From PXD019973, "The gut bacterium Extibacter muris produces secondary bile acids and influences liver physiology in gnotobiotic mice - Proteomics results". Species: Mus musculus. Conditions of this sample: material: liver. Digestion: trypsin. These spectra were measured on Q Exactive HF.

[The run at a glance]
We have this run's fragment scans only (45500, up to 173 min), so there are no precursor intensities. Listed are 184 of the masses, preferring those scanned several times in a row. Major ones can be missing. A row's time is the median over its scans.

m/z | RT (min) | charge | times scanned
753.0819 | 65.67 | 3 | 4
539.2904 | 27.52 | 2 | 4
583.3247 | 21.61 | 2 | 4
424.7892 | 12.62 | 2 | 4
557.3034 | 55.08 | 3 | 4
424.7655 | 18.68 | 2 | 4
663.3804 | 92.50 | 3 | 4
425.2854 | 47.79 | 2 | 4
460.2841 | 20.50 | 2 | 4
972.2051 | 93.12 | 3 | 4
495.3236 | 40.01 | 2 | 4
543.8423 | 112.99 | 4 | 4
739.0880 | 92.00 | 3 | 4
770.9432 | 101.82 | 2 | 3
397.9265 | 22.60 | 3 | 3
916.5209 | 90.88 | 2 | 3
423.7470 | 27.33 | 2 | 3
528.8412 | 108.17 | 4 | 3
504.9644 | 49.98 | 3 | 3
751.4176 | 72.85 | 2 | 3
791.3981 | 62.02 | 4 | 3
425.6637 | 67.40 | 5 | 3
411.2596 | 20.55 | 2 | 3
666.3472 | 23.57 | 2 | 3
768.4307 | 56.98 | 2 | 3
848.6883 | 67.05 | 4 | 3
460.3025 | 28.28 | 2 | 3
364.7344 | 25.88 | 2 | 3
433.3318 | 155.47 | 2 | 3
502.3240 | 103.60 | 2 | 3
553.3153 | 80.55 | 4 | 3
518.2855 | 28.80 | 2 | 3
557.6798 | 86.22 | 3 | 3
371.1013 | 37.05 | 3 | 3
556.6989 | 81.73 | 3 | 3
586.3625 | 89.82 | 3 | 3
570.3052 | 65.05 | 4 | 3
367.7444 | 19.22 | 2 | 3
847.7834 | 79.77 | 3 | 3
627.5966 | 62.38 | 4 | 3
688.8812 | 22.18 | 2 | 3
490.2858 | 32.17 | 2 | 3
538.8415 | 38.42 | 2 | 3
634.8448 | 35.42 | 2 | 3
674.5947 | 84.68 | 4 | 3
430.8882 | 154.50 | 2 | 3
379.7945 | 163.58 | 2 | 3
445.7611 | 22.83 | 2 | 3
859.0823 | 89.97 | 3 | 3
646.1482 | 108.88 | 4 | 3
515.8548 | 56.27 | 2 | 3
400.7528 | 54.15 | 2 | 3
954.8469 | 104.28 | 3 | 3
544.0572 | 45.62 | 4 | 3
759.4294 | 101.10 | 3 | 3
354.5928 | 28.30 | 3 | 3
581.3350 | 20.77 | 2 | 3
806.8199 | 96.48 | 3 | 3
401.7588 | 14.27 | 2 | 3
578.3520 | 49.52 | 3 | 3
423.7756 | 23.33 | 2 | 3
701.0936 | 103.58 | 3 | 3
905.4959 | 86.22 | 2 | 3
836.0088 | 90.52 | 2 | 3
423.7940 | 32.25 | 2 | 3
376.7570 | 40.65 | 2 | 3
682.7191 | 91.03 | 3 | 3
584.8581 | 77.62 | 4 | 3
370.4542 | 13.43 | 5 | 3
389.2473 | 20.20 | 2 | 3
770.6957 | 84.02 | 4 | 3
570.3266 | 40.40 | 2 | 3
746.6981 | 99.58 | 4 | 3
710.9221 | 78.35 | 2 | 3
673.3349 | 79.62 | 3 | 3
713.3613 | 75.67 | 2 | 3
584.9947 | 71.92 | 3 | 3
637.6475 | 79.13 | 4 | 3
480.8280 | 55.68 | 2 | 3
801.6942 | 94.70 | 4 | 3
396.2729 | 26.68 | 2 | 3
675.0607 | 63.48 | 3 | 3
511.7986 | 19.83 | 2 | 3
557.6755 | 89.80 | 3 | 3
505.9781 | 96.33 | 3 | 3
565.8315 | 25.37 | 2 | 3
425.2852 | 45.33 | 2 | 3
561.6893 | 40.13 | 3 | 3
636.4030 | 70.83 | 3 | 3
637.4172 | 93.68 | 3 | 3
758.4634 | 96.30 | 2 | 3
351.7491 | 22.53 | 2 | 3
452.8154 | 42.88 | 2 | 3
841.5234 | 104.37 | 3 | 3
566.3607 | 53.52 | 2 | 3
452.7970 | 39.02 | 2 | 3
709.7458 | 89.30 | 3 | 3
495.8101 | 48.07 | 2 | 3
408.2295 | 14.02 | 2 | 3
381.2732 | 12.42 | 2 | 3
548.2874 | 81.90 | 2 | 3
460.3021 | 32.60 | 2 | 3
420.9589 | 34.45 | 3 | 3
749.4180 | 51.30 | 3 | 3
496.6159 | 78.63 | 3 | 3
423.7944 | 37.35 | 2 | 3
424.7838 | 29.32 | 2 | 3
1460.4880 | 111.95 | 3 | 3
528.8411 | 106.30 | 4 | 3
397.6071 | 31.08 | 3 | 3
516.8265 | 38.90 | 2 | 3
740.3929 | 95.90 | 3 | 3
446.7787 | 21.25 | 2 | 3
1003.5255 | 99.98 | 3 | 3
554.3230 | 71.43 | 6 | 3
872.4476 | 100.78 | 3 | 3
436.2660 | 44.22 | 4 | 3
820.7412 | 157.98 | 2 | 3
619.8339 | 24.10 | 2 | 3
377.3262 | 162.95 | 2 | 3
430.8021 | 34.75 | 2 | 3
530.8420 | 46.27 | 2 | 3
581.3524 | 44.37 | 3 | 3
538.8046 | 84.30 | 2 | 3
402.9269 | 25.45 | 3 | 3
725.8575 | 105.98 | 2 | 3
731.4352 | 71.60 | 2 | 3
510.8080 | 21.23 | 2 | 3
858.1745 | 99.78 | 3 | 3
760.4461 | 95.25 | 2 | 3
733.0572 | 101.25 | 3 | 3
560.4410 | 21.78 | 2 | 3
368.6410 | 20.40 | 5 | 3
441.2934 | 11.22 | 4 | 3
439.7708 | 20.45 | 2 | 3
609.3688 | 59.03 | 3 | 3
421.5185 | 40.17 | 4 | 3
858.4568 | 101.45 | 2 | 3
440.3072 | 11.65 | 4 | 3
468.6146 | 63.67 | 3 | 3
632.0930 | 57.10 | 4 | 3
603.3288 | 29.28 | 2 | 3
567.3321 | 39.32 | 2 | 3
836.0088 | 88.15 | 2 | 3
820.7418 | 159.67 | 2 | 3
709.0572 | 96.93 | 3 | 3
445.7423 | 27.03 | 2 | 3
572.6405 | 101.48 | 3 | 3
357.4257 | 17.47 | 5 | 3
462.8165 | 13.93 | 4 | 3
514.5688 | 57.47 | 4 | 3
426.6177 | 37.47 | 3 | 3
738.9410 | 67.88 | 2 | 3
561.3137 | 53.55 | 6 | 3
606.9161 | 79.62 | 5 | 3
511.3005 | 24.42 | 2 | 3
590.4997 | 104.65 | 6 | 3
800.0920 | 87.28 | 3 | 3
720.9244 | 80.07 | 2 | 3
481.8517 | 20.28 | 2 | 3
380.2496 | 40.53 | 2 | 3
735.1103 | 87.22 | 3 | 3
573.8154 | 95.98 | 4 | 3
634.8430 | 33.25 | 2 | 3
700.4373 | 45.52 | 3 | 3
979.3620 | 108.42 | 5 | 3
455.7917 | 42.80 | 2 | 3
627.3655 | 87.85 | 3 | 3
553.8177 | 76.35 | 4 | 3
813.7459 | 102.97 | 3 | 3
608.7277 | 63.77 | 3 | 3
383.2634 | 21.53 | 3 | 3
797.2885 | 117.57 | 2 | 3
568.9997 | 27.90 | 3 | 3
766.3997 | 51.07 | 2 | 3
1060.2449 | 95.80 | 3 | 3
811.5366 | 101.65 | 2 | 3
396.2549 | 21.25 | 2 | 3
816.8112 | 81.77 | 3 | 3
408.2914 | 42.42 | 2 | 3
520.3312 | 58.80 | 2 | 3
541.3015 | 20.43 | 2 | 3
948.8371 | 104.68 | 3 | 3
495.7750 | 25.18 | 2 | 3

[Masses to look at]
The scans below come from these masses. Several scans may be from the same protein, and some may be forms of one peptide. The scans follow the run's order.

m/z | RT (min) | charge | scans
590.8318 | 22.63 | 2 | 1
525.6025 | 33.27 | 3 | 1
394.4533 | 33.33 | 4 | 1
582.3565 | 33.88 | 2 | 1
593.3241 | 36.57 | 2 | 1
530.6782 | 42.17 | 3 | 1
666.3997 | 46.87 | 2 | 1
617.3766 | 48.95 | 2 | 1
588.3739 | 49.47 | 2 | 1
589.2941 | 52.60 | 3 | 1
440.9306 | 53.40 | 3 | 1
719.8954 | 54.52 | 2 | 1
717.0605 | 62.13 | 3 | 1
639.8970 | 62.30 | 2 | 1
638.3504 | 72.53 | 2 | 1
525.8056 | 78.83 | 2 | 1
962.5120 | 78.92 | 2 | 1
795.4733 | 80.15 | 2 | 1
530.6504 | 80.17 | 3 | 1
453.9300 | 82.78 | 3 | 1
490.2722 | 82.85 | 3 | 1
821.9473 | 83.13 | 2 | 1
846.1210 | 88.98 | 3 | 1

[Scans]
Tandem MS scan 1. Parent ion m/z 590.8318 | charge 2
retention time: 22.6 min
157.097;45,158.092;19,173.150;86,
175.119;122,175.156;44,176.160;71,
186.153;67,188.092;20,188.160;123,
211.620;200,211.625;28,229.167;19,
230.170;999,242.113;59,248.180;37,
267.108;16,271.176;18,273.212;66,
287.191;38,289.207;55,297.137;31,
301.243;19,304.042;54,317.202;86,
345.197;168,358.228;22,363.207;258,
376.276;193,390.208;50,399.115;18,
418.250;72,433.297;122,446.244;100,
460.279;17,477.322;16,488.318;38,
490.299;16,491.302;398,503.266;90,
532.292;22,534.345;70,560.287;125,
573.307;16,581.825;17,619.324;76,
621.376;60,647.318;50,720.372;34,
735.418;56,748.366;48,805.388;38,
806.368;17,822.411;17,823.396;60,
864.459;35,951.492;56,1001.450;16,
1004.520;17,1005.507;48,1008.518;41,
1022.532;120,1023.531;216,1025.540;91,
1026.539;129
Explained peaks: y1 at 376.276, y2 at 433.297, y3 at 534.345, y4 at 621.376, y5 at 735.418, y6 at 864.459, b1 at 317.202, b2 at 446.244, b3 at 560.287, b4 at 647.318, b5 at 748.366, b6 at 805.388, a1 at 289.207, a2 at 418.250, a3 at 532.292, a4 at 619.324, a5 at 720.372, parent-H2O++ at 581.825, cleaved tag at 230.170
Candidates:
1) [TMT6plex]-SENSTGK[TMT6plex] 0.99
From: Atypical kinase COQ8A, mitochondrial (Coq8a, Q60936)

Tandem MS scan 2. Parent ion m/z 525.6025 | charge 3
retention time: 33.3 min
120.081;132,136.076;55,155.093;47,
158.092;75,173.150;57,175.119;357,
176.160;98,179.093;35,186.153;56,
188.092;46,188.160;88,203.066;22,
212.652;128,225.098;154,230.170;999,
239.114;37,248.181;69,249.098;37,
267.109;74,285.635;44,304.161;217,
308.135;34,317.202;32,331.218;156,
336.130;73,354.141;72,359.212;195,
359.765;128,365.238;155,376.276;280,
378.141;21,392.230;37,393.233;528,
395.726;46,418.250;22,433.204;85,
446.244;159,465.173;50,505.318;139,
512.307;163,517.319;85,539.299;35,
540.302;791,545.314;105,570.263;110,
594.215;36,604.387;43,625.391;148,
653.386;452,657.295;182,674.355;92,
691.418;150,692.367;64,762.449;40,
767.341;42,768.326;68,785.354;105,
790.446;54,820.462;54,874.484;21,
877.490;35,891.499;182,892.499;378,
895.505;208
Explained peaks: y1 at 175.119, y2 at 304.161, y3 at 433.204, y4 at 570.263, y4++ at 285.635, y5 at 657.295, y6 at 785.354, b1 at 393.233, b2 at 540.302, b3 at 653.386, b4 at 790.446, b4++ at 395.726, y1-NH3 at 158.092, y6-H2O at 767.341, y6-NH3 at 768.326, a1 at 365.238, a2 at 512.307, a3 at 625.391, a4 at 762.449, internal SH at 225.098, internal HE-CO at 239.114, internal HE-H2O at 249.098, internal HE at 267.109, internal SHE-H2O at 336.130, internal SHE at 354.141, imm F at 120.081, imm Y at 136.076, cleaved tag at 230.170
Candidates:
1) [TMT6plex]-YFLHQSHEER 0.99
From: Ferritin heavy chain (Fth1, P09528)

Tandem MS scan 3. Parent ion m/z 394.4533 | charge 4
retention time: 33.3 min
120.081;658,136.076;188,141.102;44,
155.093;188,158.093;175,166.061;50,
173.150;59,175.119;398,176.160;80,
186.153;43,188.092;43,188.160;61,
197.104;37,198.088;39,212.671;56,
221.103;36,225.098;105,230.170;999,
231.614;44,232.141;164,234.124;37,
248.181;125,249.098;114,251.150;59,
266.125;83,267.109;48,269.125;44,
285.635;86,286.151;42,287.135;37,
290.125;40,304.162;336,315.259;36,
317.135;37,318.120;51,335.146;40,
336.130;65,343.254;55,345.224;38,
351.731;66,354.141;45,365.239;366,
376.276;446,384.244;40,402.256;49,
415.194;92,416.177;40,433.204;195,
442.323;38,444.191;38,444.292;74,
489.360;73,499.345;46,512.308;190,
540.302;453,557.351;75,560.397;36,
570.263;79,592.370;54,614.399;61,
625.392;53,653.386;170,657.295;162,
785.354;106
Same neutral mass as scan 2, at another charge and at about the same time. The peaks in common include that scan's b3, y1, y2, y3, y4, y4++, y5 and y6.
Explained peaks: y1 at 175.119, y2 at 304.162, y3 at 433.204, y4 at 570.263, y4++ at 285.635, y5 at 657.295, y6 at 785.354, b2 at 540.302, b3 at 653.386, y1-NH3 at 158.093, y2-H2O at 286.151, y2-NH3 at 287.135, y3-H2O at 415.194, y3-NH3 at 416.177, a1 at 365.239, a2 at 512.308, a3 at 625.392, internal SH-CO at 197.104, internal SH at 225.098, internal HE-H2O at 249.098, internal LH at 251.150, internal HQ at 266.125, internal HE at 267.109, internal SHE-H2O at 336.130, internal SHE at 354.141, imm F at 120.081, imm Y at 136.076, cleaved tag at 230.170
Candidates:
1) [TMT6plex]-YFLHQSHEER 0.99
From: Ferritin heavy chain (Fth1, P09528)

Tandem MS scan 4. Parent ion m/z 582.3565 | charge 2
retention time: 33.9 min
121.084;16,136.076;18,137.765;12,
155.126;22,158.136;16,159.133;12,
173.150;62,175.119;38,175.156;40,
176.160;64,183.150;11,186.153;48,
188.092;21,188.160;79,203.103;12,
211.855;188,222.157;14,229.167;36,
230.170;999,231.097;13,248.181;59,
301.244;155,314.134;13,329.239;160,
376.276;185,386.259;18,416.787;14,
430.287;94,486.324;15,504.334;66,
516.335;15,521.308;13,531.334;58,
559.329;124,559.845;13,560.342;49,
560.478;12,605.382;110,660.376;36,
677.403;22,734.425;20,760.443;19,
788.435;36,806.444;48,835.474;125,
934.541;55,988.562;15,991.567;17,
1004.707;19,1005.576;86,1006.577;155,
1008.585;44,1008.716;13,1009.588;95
Explained peaks: y1 at 376.276, y4 at 677.403, y5 at 734.425, y6 at 835.474, b1 at 329.239, b2 at 430.287, b6 at 788.435, y4-NH3 at 660.376, a1 at 301.244, a6 at 760.443, cleaved tag at 230.170
Candidates:
1) [TMT6plex]-VTGN[Deamidated]VSK[TMT6plex] 0.55
2) another sequence or form 0.45
From: Replication factor C subunit 1 (Rfc1, P35601), if the peptide is right

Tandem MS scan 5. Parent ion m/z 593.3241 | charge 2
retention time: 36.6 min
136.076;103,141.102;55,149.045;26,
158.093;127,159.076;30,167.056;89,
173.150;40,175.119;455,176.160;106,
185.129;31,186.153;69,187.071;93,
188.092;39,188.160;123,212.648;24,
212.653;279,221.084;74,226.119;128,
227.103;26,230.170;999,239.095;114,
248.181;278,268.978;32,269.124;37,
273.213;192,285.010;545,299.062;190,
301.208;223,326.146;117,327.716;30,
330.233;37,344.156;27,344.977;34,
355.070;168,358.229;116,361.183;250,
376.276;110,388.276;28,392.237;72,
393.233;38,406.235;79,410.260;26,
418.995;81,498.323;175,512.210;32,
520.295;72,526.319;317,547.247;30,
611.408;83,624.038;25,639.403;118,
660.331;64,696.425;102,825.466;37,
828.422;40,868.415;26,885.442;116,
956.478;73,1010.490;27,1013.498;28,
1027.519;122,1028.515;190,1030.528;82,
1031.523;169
Explained peaks: y1 at 175.119, y3 at 361.183, y5 at 547.247, y6 at 660.331, y8 at 828.422, y9 at 885.442, b1 at 301.208, b2 at 358.229, b4 at 526.319, b5 at 639.403, b6 at 696.425, b7 at 825.466, y1-NH3 at 158.093, y3-NH3 at 344.156, y9-NH3 at 868.415, a1 at 273.213, a2 at 330.233, a4 at 498.323, a5 at 611.408, internal GPA at 226.119, cleaved tag at 230.170
Candidates:
1) [TMT6plex]-AGPALGEGER 0.99
From: Serrate RNA effector molecule homolog (Srrt, Q99MR6)

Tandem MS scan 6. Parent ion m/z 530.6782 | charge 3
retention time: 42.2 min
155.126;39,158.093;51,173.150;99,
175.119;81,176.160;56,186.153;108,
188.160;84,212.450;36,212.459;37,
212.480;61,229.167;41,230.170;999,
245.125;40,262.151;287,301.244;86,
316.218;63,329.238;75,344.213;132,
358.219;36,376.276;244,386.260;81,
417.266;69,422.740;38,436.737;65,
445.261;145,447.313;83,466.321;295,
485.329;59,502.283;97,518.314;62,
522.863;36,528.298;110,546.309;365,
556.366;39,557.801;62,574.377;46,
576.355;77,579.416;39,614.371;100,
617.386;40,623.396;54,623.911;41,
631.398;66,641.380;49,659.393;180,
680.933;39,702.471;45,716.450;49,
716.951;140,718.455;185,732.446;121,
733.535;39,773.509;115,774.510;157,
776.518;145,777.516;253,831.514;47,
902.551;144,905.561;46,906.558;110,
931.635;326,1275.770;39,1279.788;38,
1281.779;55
Explained peaks: y1 at 376.276, y2 at 733.535, y4 at 931.635, y4++ at 466.321, y5++ at 522.863, y7++ at 623.911, b1 at 344.213, b2 at 445.261, b3 at 546.309, b4 at 659.393, b3-H2O at 528.298, b4-H2O at 641.380, a1 at 316.218, a2 at 417.266, a3 at 518.314, a4 at 631.398, internal PTK[TMT6plex] at 556.366, cleaved tag at 230.170
Candidates:
1) [TMT6plex]-NTTIPTK[TMT6plex]K[TMT6plex] 0.99
From: Stress-70 protein, mitochondrial (Hspa9, P38647)

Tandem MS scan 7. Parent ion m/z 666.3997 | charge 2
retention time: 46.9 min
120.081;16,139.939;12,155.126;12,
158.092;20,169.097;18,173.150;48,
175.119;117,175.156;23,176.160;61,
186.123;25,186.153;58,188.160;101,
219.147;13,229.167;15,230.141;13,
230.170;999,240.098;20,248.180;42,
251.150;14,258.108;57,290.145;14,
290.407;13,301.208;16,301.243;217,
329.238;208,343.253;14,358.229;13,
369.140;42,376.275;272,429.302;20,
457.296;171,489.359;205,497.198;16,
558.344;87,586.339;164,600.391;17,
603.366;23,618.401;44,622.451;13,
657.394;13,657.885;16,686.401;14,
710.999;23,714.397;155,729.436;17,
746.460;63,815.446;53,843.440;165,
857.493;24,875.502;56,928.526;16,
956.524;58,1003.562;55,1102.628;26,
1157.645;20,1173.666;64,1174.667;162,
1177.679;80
Explained peaks: y1 at 376.275, y2 at 489.359, y3 at 618.401, y4 at 746.460, y5 at 875.502, y6 at 1003.562, b1 at 329.238, b2 at 457.296, b3 at 586.339, b4 at 714.397, b5 at 843.440, b6 at 956.524, y3-H2O at 600.391, y4-NH3 at 729.436, y5-H2O at 857.493, a1 at 301.243, a2 at 429.302, a3 at 558.344, a4 at 686.401, a5 at 815.446, a6 at 928.526, parent-H2O++ at 657.394, parent-NH3++ at 657.885, internal QE-H2O at 240.098, internal QE at 258.108, cleaved tag at 230.170
Candidates:
1) [TMT6plex]-VQEQELK[TMT6plex] 0.99
From: MICOS complex subunit Mic60 (Immt, Q8CAQ8)

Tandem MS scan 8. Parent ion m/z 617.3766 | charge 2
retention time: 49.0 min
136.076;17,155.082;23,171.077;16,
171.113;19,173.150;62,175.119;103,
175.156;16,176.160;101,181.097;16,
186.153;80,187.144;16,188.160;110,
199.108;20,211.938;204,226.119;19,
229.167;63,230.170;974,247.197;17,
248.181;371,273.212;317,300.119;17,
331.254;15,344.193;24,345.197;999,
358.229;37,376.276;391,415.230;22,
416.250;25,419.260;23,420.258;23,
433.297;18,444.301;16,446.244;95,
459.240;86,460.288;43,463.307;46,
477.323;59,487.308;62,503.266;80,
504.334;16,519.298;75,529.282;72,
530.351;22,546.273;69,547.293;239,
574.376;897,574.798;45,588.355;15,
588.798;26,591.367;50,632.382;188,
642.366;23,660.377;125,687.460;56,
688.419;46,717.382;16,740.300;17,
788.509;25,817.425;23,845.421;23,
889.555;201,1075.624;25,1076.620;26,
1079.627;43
Explained peaks: y1 at 376.276, y2 at 477.323, y3 at 574.376, y4 at 687.460, y5 at 788.509, y6 at 889.555, b1 at 345.197, b2 at 446.244, b3 at 547.293, b4 at 660.377, b3-H2O at 529.282, b4-H2O at 642.366, a3 at 519.298, a4 at 632.382, internal PT-CO at 171.113, internal PT-H2O at 181.097, internal PT at 199.108, cleaved tag at 230.170
Candidates:
1) [TMT6plex]-N[Deamidated]TTIPTK[TMT6plex] 0.99
From: Stress-70 protein, mitochondrial (Hspa9, P38647) (or a close relative)

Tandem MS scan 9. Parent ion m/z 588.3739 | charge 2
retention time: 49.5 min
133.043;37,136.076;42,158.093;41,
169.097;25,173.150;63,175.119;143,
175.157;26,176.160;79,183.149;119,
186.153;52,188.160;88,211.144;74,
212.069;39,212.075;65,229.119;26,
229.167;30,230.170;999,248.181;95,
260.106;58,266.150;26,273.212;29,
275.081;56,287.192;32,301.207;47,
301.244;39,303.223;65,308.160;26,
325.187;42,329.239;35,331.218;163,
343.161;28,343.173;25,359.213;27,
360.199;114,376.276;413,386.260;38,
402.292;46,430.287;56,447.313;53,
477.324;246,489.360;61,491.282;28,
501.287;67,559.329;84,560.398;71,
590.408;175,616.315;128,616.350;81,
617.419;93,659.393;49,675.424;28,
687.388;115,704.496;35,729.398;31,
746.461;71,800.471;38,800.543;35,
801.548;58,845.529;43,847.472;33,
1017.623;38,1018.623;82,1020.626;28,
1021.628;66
Explained peaks: y1 at 376.276, y2 at 489.360, y3 at 560.398, y4 at 617.419, y5 at 746.461, y6 at 845.529, b1 at 331.218, b2 at 430.287, b3 at 559.329, b4 at 616.350, b5 at 687.388, b6 at 800.471, a1 at 303.223, a2 at 402.292, a5 at 659.393, cleaved tag at 230.170
Candidates:
1) [TMT6plex]-TVEGALK[TMT6plex] 0.99
From: MICOS complex subunit Mic60 (Immt, Q8CAQ8)

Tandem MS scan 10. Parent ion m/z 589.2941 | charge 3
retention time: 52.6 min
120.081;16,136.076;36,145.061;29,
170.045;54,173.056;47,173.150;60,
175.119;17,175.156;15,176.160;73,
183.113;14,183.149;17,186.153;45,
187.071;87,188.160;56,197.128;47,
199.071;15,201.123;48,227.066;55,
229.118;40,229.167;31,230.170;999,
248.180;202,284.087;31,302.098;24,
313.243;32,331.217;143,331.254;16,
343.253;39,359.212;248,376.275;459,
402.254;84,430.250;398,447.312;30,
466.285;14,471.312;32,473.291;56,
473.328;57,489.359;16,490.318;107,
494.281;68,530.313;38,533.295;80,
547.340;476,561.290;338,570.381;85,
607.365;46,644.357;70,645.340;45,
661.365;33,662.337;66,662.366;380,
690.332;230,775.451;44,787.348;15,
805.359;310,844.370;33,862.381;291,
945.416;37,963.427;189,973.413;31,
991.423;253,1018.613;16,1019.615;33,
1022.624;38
Explained peaks: y1 at 376.275, y2 at 490.318, y3 at 547.340, y4 at 662.366, y5 at 775.451, b1 at 359.212, b2 at 430.250, b3 at 561.290, b4 at 690.332, b5 at 805.359, b6 at 862.381, b7 at 991.423, y2-NH3 at 473.291, y3-NH3 at 530.313, y4-H2O at 644.357, y4-NH3 at 645.340, b5-H2O at 787.348, b6-H2O at 844.370, b7-H2O at 973.413, a1 at 331.217, a2 at 402.254, a3 at 533.295, a4 at 662.337, a7 at 963.427, internal DG-CO at 145.061, internal DG at 173.056, internal GE at 187.071, internal ID-CO at 201.123, internal ID at 229.118, internal EDG-H2O at 284.087, internal EDG at 302.098, cleaved tag at 230.170
Candidates:
1) [TMT6plex]-EAMEDGEIDGNK[TMT6plex] 0.99
From: Nucleolin (Ncl, P09405)

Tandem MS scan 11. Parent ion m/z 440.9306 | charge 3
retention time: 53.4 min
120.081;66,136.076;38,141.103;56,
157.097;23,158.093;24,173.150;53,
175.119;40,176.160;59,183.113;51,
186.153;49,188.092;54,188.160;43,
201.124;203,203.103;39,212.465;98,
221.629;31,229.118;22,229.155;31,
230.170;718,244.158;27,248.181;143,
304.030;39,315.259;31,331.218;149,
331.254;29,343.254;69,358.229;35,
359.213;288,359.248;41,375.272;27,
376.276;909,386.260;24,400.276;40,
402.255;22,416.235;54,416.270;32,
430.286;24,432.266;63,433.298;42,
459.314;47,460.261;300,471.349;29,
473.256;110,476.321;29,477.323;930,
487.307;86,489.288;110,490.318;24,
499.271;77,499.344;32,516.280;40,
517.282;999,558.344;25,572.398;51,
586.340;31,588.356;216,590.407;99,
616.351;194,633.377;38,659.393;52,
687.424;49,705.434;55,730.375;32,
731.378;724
Explained peaks: y1 at 376.276, y2 at 477.323, y3 at 590.407, y4 at 705.434, b1 at 359.213, b2 at 460.261, b3 at 517.282, b4 at 616.351, b5 at 731.378, y1-NH3 at 359.248, y2-H2O at 459.314, y3-H2O at 572.398, y4-H2O at 687.424, b3-H2O at 499.271, a1 at 331.218, a2 at 432.266, a3 at 489.288, a4 at 588.356, internal GV at 157.097, internal DL-CO at 201.124, internal DL at 229.118, cleaved tag at 230.170
Candidates:
1) [TMT6plex]-ETGVDLTK[TMT6plex] 0.99
From: Stress-70 protein, mitochondrial (Hspa9, P38647)

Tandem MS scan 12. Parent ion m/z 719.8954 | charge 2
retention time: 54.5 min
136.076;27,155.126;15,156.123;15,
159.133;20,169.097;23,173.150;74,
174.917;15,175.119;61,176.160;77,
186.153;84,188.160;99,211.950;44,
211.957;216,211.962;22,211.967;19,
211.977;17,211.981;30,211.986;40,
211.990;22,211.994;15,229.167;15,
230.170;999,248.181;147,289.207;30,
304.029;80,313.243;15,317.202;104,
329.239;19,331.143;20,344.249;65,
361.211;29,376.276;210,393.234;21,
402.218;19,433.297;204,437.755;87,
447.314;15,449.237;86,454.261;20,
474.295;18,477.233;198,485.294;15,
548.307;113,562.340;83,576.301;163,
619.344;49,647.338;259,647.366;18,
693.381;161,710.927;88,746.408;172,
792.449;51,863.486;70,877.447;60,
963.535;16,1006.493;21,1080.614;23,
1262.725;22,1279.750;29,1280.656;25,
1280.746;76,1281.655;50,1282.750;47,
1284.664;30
Explained peaks: y1 at 376.276, y2 at 433.297, y3 at 562.340, y4 at 693.381, y5 at 792.449, y6 at 863.486, b1 at 317.202, b2 at 477.233, b3 at 576.301, b4 at 647.338, b5 at 746.408, b6 at 877.447, b7 at 1006.493, a1 at 289.207, a2 at 449.237, a3 at 548.307, a4 at 619.344, internal C[Carbamidomethyl]VA at 331.143, cleaved tag at 230.170
Candidates:
1) [TMT6plex]-SC[Carbamidomethyl]VAVMEGK[TMT6plex] 0.99
From: Stress-70 protein, mitochondrial (Hspa9, P38647)

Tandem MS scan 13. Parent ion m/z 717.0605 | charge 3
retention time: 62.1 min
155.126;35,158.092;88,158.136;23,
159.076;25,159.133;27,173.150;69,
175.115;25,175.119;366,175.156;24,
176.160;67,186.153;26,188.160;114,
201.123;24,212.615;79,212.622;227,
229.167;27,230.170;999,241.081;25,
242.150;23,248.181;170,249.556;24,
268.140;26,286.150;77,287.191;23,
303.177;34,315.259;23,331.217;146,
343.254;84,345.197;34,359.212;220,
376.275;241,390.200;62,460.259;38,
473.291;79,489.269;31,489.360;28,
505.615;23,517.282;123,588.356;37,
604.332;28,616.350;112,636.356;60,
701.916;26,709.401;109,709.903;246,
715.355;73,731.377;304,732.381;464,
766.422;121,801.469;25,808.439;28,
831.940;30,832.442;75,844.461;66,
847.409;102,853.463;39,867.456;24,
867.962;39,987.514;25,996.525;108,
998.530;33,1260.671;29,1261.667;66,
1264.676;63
Compared with scan 11, the neutral mass is about 828.39 Da heavier. The peaks in common include scan 11's b1, b2, b3, b4 and b5.
Explained peaks: y1 at 175.119, y2 at 303.177, y6 at 732.381, y7 at 847.409, y10++ at 709.903, b1 at 359.212, b2 at 460.259, b3 at 517.282, b4 at 616.350, b5 at 731.377, b6 at 844.461, b9++ at 709.401, b10++ at 766.422, b11++ at 831.940, b12++ at 867.456, y1-NH3 at 158.092, y2-NH3 at 286.150, y6-NH3 at 715.355, y12-NH3++ at 808.439, a1 at 331.217, a4 at 588.356, internal TG at 159.076, internal LQ at 242.150, internal K[TMT6plex]D at 473.291, cleaved tag at 230.170, b12++ M+1 at 867.962
Candidates:
1) [TMT6plex]-ETGVDLTK[TMT6plex]DNMALQR 0.99
From: Stress-70 protein, mitochondrial (Hspa9, P38647)

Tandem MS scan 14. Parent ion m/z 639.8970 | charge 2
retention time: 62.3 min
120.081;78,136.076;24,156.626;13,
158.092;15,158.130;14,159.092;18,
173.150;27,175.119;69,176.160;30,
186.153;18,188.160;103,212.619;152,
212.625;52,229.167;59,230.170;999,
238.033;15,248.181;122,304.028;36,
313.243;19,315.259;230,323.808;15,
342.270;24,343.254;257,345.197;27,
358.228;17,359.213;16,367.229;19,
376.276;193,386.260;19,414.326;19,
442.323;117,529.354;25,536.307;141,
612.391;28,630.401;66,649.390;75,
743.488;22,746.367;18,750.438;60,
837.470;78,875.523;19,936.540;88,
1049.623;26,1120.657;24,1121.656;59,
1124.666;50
Explained peaks: y1 at 376.276, y2 at 536.307, y3 at 649.390, y4 at 750.438, y5 at 837.470, y6 at 936.540, b1 at 343.254, b2 at 442.323, b3 at 529.354, b4 at 630.401, b5 at 743.488, b4-H2O at 612.391, a1 at 315.259, a2 at 414.326, cleaved tag at 230.170
Candidates:
1) [TMT6plex]-IVSTLC[Carbamidomethyl]K[TMT6plex] 0.99
From: Atypical kinase COQ8A, mitochondrial (Coq8a, Q60936)

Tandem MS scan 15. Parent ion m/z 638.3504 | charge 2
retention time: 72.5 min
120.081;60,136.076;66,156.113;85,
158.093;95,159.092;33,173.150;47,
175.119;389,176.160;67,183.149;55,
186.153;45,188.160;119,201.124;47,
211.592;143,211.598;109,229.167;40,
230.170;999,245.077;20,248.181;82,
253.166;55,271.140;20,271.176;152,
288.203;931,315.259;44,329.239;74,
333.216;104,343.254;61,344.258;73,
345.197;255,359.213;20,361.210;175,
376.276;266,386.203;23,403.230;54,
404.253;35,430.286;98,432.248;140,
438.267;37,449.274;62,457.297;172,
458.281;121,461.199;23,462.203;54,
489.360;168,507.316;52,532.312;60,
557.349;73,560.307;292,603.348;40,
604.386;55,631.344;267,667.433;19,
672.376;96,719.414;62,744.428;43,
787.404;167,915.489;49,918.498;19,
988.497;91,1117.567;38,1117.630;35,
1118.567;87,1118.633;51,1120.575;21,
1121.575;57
Explained peaks: y1 at 175.119, y2 at 288.203, y3 at 403.230, y8 at 915.489, b1 at 361.210, b2 at 432.248, b3 at 560.307, b4 at 631.344, b5 at 744.428, b7 at 988.497, y1-NH3 at 158.093, y2-NH3 at 271.176, y3-NH3 at 386.203, a1 at 333.216, a2 at 404.253, a3 at 532.312, a4 at 603.348, internal AQA at 271.140, cleaved tag at 230.170
Candidates:
1) [TMT6plex]-MAQALEDLR 0.99
From: Lamin-B2 (Lmnb2, P21619)

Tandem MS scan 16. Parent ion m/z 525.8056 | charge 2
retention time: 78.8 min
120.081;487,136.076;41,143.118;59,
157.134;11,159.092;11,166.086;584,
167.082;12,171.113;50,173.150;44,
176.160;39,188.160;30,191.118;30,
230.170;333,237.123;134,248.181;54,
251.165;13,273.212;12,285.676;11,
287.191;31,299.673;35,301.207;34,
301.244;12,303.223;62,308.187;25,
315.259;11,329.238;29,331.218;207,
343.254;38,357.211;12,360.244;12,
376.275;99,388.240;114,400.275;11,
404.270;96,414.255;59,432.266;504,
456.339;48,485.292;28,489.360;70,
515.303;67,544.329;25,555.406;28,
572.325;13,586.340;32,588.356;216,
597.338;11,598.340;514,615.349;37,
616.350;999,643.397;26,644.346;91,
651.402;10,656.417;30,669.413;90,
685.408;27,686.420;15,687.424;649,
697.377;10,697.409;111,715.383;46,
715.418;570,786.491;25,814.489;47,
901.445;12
Explained peaks: y1 at 166.086, y2 at 237.123, b1 at 331.218, b2 at 432.266, b4 at 616.350, b5 at 715.418, b6 at 814.489, b2-H2O at 414.255, b4-H2O at 598.340, b5-H2O at 697.409, a1 at 303.223, a2 at 404.270, a4 at 588.356, a5 at 687.424, a6 at 786.491, internal VA-CO at 143.118, internal VA at 171.113, internal SVVA at 357.211, imm F at 120.081, cleaved tag at 230.170
Candidates:
1) [TMT6plex]-TTPSVVAF 0.99
From: Stress-70 protein, mitochondrial (Hspa9, P38647)

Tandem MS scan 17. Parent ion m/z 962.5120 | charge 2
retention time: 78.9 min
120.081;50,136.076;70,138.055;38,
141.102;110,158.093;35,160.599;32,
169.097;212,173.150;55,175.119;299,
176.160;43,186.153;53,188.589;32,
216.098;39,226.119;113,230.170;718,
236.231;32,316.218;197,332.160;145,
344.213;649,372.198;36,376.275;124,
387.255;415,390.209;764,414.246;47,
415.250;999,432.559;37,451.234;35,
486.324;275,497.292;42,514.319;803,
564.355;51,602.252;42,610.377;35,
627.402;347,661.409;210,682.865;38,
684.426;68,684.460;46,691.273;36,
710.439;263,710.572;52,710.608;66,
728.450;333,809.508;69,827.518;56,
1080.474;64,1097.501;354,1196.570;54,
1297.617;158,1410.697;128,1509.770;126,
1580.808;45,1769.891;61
Explained peaks: y1 at 175.119, y3 at 390.209, y9 at 1097.501, y10 at 1196.570, y11 at 1297.617, y12 at 1410.697, y13 at 1509.770, y14 at 1580.808, b1 at 344.213, b2 at 415.250, b3 at 514.319, b4 at 627.402, b5 at 728.450, b6 at 827.518, y1-NH3 at 158.093, y3-H2O at 372.198, y5-NH3 at 602.252, y9-NH3 at 1080.474, b3-NH3 at 497.292, b4-NH3 at 610.377, b5-H2O at 710.439, b6-H2O at 809.508, a1 at 316.218, a2 at 387.255, a3 at 486.324, internal PA-CO at 141.102, internal PA at 169.097, internal SQ at 216.098, internal PAY at 332.160, imm F at 120.081, imm Y at 136.076, cleaved tag at 230.170
Candidates:
1) [TMT6plex]-NAVITVPAYFNDSQR 0.99
From: Stress-70 protein, mitochondrial (Hspa9, P38647) (or a close relative)

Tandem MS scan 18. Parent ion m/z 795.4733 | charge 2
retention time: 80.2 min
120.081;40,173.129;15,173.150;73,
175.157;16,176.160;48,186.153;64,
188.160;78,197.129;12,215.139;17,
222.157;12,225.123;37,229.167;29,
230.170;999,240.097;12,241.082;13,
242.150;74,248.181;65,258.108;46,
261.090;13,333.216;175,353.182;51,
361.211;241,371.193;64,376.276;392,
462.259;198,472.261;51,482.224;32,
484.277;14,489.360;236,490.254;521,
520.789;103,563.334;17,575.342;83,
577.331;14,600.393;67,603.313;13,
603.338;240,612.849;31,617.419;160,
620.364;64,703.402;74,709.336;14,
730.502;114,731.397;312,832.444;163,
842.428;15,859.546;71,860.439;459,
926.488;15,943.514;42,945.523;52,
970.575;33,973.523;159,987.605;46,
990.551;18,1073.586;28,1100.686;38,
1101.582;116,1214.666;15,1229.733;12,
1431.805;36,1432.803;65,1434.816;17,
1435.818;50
Explained peaks: y1 at 376.276, y2 at 489.360, y3 at 617.419, y4 at 730.502, y5 at 859.546, y6 at 987.605, y7 at 1100.686, y8 at 1229.733, b1 at 361.211, b2 at 490.254, b3 at 603.338, b4 at 731.397, b5 at 860.439, b6 at 973.523, b7 at 1101.582, b8 at 1214.666, y3-NH3 at 600.393, y6-NH3 at 970.575, b5-H2O at 842.428, a1 at 333.216, a2 at 462.259, a3 at 575.342, a4 at 703.402, a5 at 832.444, a6 at 945.523, a7 at 1073.586, internal QE-H2O at 240.097, internal LQ at 242.150, internal QE at 258.108, internal ELQ-H2O at 353.182, internal ELQ at 371.193, internal LQEI at 484.277, cleaved tag at 230.170
Candidates:
1) [TMT6plex]-MELQEIQLK[TMT6plex] 0.50
2) [TMT6plex]-MEIQEIQLK[TMT6plex] 0.50
Mass alone cannot separate the I and L versions.
From: Tropomyosin alpha-1 chain (Tpm1, P58771) (or a close relative)

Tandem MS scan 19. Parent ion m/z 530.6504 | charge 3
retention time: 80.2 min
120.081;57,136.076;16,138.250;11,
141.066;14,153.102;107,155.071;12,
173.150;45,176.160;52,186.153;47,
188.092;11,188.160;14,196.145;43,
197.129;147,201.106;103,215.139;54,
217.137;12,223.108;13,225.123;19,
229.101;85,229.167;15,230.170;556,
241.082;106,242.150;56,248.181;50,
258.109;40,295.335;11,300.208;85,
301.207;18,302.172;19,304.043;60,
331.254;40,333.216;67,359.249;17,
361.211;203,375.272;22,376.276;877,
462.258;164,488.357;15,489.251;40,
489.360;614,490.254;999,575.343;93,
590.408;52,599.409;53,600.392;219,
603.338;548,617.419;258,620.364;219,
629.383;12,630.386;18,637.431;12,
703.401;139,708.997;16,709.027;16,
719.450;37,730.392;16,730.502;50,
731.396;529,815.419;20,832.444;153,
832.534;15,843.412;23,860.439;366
Explained peaks: y1 at 376.276, y2 at 489.360, y3 at 617.419, y4 at 730.502, b1 at 361.211, b2 at 490.254, b3 at 603.338, b4 at 731.396, b5 at 860.439, y1-NH3 at 359.249, y3-H2O at 599.409, y3-NH3 at 600.392, b5-NH3 at 843.412, a1 at 333.216, a2 at 462.258, a3 at 575.343, a4 at 703.401, a5 at 832.444, internal LQ at 242.150, internal QE at 258.109, cleaved tag at 230.170
Candidates:
1) [TMT6plex]-MELQEIQLK[TMT6plex] 0.50
2) [TMT6plex]-MEIQEIQLK[TMT6plex] 0.50
Mass alone cannot separate the I and L versions.
From: Tropomyosin alpha-1 chain (Tpm1, P58771) (or a close relative)

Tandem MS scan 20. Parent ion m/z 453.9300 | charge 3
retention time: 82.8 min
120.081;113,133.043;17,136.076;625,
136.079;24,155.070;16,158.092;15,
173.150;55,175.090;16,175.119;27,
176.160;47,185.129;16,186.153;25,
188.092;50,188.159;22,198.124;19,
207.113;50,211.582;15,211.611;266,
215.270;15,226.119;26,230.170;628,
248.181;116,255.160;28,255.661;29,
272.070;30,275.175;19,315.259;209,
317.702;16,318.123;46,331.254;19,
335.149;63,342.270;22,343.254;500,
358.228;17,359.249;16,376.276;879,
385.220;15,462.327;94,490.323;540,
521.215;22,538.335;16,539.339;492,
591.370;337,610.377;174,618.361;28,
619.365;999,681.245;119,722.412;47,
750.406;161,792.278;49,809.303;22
Explained peaks: y1 at 376.276, y2 at 539.339, y3 at 610.377, b1 at 343.254, b2 at 490.323, b3 at 619.365, b4 at 750.406, y1-NH3 at 359.249, a1 at 315.259, a2 at 462.327, a3 at 591.370, a4 at 722.412, imm F at 120.081, imm Y at 136.076, cleaved tag at 230.170
Candidates:
1) [TMT6plex]-LFEMAYK[TMT6plex] 0.99
From: Stress-70 protein, mitochondrial (Hspa9, P38647)

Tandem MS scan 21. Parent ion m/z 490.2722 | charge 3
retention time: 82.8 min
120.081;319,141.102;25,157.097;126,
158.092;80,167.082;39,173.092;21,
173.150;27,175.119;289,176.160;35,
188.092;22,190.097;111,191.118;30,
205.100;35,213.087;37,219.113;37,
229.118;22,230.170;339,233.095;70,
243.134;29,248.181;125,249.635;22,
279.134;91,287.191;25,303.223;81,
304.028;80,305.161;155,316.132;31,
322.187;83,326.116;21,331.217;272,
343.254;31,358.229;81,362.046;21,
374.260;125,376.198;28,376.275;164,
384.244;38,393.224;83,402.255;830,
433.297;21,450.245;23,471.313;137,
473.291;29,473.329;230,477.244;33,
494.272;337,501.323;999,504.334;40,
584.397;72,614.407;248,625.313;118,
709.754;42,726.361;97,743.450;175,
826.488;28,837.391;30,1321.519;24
Explained peaks: y1 at 175.119, y2 at 322.187, y3 at 393.224, y4 at 494.272, y5 at 625.313, y6 at 726.361, b1 at 331.217, b2 at 402.255, b3 at 501.323, b4 at 614.407, b5 at 743.450, y1-NH3 at 158.092, y2-NH3 at 305.161, y3-NH3 at 376.198, y4-NH3 at 477.244, y7-H2O at 837.391, b2-H2O at 384.244, b6-H2O at 826.488, a1 at 303.223, a2 at 374.260, a3 at 473.329, internal TA at 173.092, internal AF-CO at 191.118, internal TM-CO at 205.100, internal AF at 219.113, internal TM at 233.095, internal LE at 243.134, imm F at 120.081, cleaved tag at 230.170
Candidates:
1) [TMT6plex]-TAVLETMTAFR 0.99
From: Delta-aminolevulinic acid dehydratase (Alad, P10518)

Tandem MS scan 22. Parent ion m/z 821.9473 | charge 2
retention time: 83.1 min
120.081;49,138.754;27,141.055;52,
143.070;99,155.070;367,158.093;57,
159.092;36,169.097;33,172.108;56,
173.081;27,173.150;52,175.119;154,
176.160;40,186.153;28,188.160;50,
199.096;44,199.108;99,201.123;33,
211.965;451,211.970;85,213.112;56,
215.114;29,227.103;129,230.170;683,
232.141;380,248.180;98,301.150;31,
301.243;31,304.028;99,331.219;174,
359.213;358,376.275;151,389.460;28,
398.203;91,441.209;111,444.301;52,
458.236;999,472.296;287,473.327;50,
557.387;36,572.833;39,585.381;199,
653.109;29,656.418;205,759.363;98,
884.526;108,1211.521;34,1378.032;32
Explained peaks: y1 at 175.119, y2 at 232.141, y4 at 458.236, y7 at 759.363, b1 at 359.213, b2 at 472.296, b3 at 585.381, b4 at 656.418, b6 at 884.526, y1-NH3 at 158.093, y2-NH3 at 215.114, y4-NH3 at 441.209, a1 at 331.219, a2 at 444.301, a3 at 557.387, internal PE-CO at 199.108, internal PE at 227.103, cleaved tag at 230.170
Candidates:
1) [TMT6plex]-ELLALDSVDPEGR 0.99
From: BAG family molecular chaperone regulator 3 (Bag3, Q9JLV1)

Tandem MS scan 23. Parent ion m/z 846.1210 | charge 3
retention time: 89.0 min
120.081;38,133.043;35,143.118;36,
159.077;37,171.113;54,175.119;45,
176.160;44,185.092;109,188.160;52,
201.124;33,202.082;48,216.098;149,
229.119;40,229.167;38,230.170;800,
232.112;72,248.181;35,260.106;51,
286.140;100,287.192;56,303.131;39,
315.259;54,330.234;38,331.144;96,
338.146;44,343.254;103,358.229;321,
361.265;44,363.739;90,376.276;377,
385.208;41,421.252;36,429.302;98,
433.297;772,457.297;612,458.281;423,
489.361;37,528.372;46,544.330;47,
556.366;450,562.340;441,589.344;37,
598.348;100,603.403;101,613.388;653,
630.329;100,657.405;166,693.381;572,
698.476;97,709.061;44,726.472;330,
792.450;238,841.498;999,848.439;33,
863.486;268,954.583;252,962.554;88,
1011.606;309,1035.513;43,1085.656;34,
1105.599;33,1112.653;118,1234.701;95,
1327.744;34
Compared with scan 12, the neutral mass is about 1097.56 Da heavier. Shared peaks include scan 12's y1, y2, y3, y4, y5 and y6.
Explained peaks: y1 at 376.276, y2 at 433.297, y3 at 562.340, y4 at 693.381, y5 at 792.450, y6 at 863.486, y7 at 962.554, y14++ at 848.439, b1 at 287.192, b2 at 358.229, b3 at 457.297, b4 at 556.366, b5 at 613.388, b6 at 726.472, b7 at 841.498, b8 at 954.583, b9 at 1011.606, b10 at 1112.653, b12 at 1327.744, y3-H2O at 544.330, a2 at 330.234, a3 at 429.302, a4 at 528.372, a6 at 698.476, internal AV-CO at 143.118, internal GT at 159.077, internal AV at 171.113, internal ID-CO at 201.124, internal NS at 202.082, internal TN at 216.098, internal ID at 229.119, internal C[Carbamidomethyl]V-CO at 232.112, internal C[Carbamidomethyl]V at 260.106, internal GID at 286.140, internal TNS at 303.131, internal C[Carbamidomethyl]VA at 331.144, internal VGID at 385.208, imm C(cam) at 133.043, cleaved tag at 230.170
Candidates:
1) [TMT6plex]-GAVVGIDLGTTNSC[Carbamidomethyl]VAVMEGK[TMT6plex] 0.99
From: Stress-70 protein, mitochondrial (Hspa9, P38647)

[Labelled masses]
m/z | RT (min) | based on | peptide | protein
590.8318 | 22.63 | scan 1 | [TMT6plex]-SENSTGK[TMT6plex] | Coq8a
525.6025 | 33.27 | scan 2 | [TMT6plex]-YFLHQSHEER | Fth1
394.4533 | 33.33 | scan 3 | [TMT6plex]-YFLHQSHEER | Fth1
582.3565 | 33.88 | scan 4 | [TMT6plex]-VTGN[Deamidated]VSK[TMT6plex] (uncertain) | Rfc1, if the peptide is right
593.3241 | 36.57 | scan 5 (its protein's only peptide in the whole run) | [TMT6plex]-AGPALGEGER | Srrt (rests on one peptide)
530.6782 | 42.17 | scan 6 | [TMT6plex]-NTTIPTK[TMT6plex]K[TMT6plex] | Hspa9
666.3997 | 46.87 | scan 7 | [TMT6plex]-VQEQELK[TMT6plex] | Immt
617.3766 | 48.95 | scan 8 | [TMT6plex]-N[Deamidated]TTIPTK[TMT6plex] | Hspa9 (or a close relative)
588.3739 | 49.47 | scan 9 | [TMT6plex]-TVEGALK[TMT6plex] | Immt
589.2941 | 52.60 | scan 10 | [TMT6plex]-EAMEDGEIDGNK[TMT6plex] | Ncl
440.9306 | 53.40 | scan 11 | [TMT6plex]-ETGVDLTK[TMT6plex] | Hspa9
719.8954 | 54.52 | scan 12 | [TMT6plex]-SC[Carbamidomethyl]VAVMEGK[TMT6plex] | Hspa9
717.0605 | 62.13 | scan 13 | [TMT6plex]-ETGVDLTK[TMT6plex]DNMALQR | Hspa9
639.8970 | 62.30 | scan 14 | [TMT6plex]-IVSTLC[Carbamidomethyl]K[TMT6plex] | Coq8a
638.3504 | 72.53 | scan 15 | [TMT6plex]-MAQALEDLR | Lmnb2
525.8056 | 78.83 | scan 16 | [TMT6plex]-TTPSVVAF | Hspa9
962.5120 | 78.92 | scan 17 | [TMT6plex]-NAVITVPAYFNDSQR | Hspa9 (or a close relative)
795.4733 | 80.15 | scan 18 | [TMT6plex]-MELQEIQLK[TMT6plex] (I or L uncertain) | Tpm1 (or a close relative)
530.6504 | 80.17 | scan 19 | [TMT6plex]-MELQEIQLK[TMT6plex] (I or L uncertain) | Tpm1 (or a close relative)
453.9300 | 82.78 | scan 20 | [TMT6plex]-LFEMAYK[TMT6plex] | Hspa9
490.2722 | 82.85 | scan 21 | [TMT6plex]-TAVLETMTAFR | Alad
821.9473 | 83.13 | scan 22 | [TMT6plex]-ELLALDSVDPEGR | Bag3
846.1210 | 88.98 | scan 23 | [TMT6plex]-GAVVGIDLGTTNSC[Carbamidomethyl]VAVMEGK[TMT6plex] | Hspa9

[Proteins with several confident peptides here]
- Scans 1 and 14: 2 peptides of Atypical kinase COQ8A, mitochondrial (Coq8a, Q60936). These scans cover residues 236-242 and 260-266 of its 645 residues.
- Scans 6, 8, 11, 12, 13, 16, 17, 20 and 23: 9 peptides of Stress-70 protein, mitochondrial (Hspa9, P38647). These scans cover residues 53-73, 86-93, 188-202, 293-307, 461-468 and 647-653 of its 679 residues. 2 of the peptides could also come from a close relative.
- Scans 7 and 9: 2 peptides of MICOS complex subunit Mic60 (Immt, Q8CAQ8). These scans cover residues 275-281 and 499-505 of its 757 residues.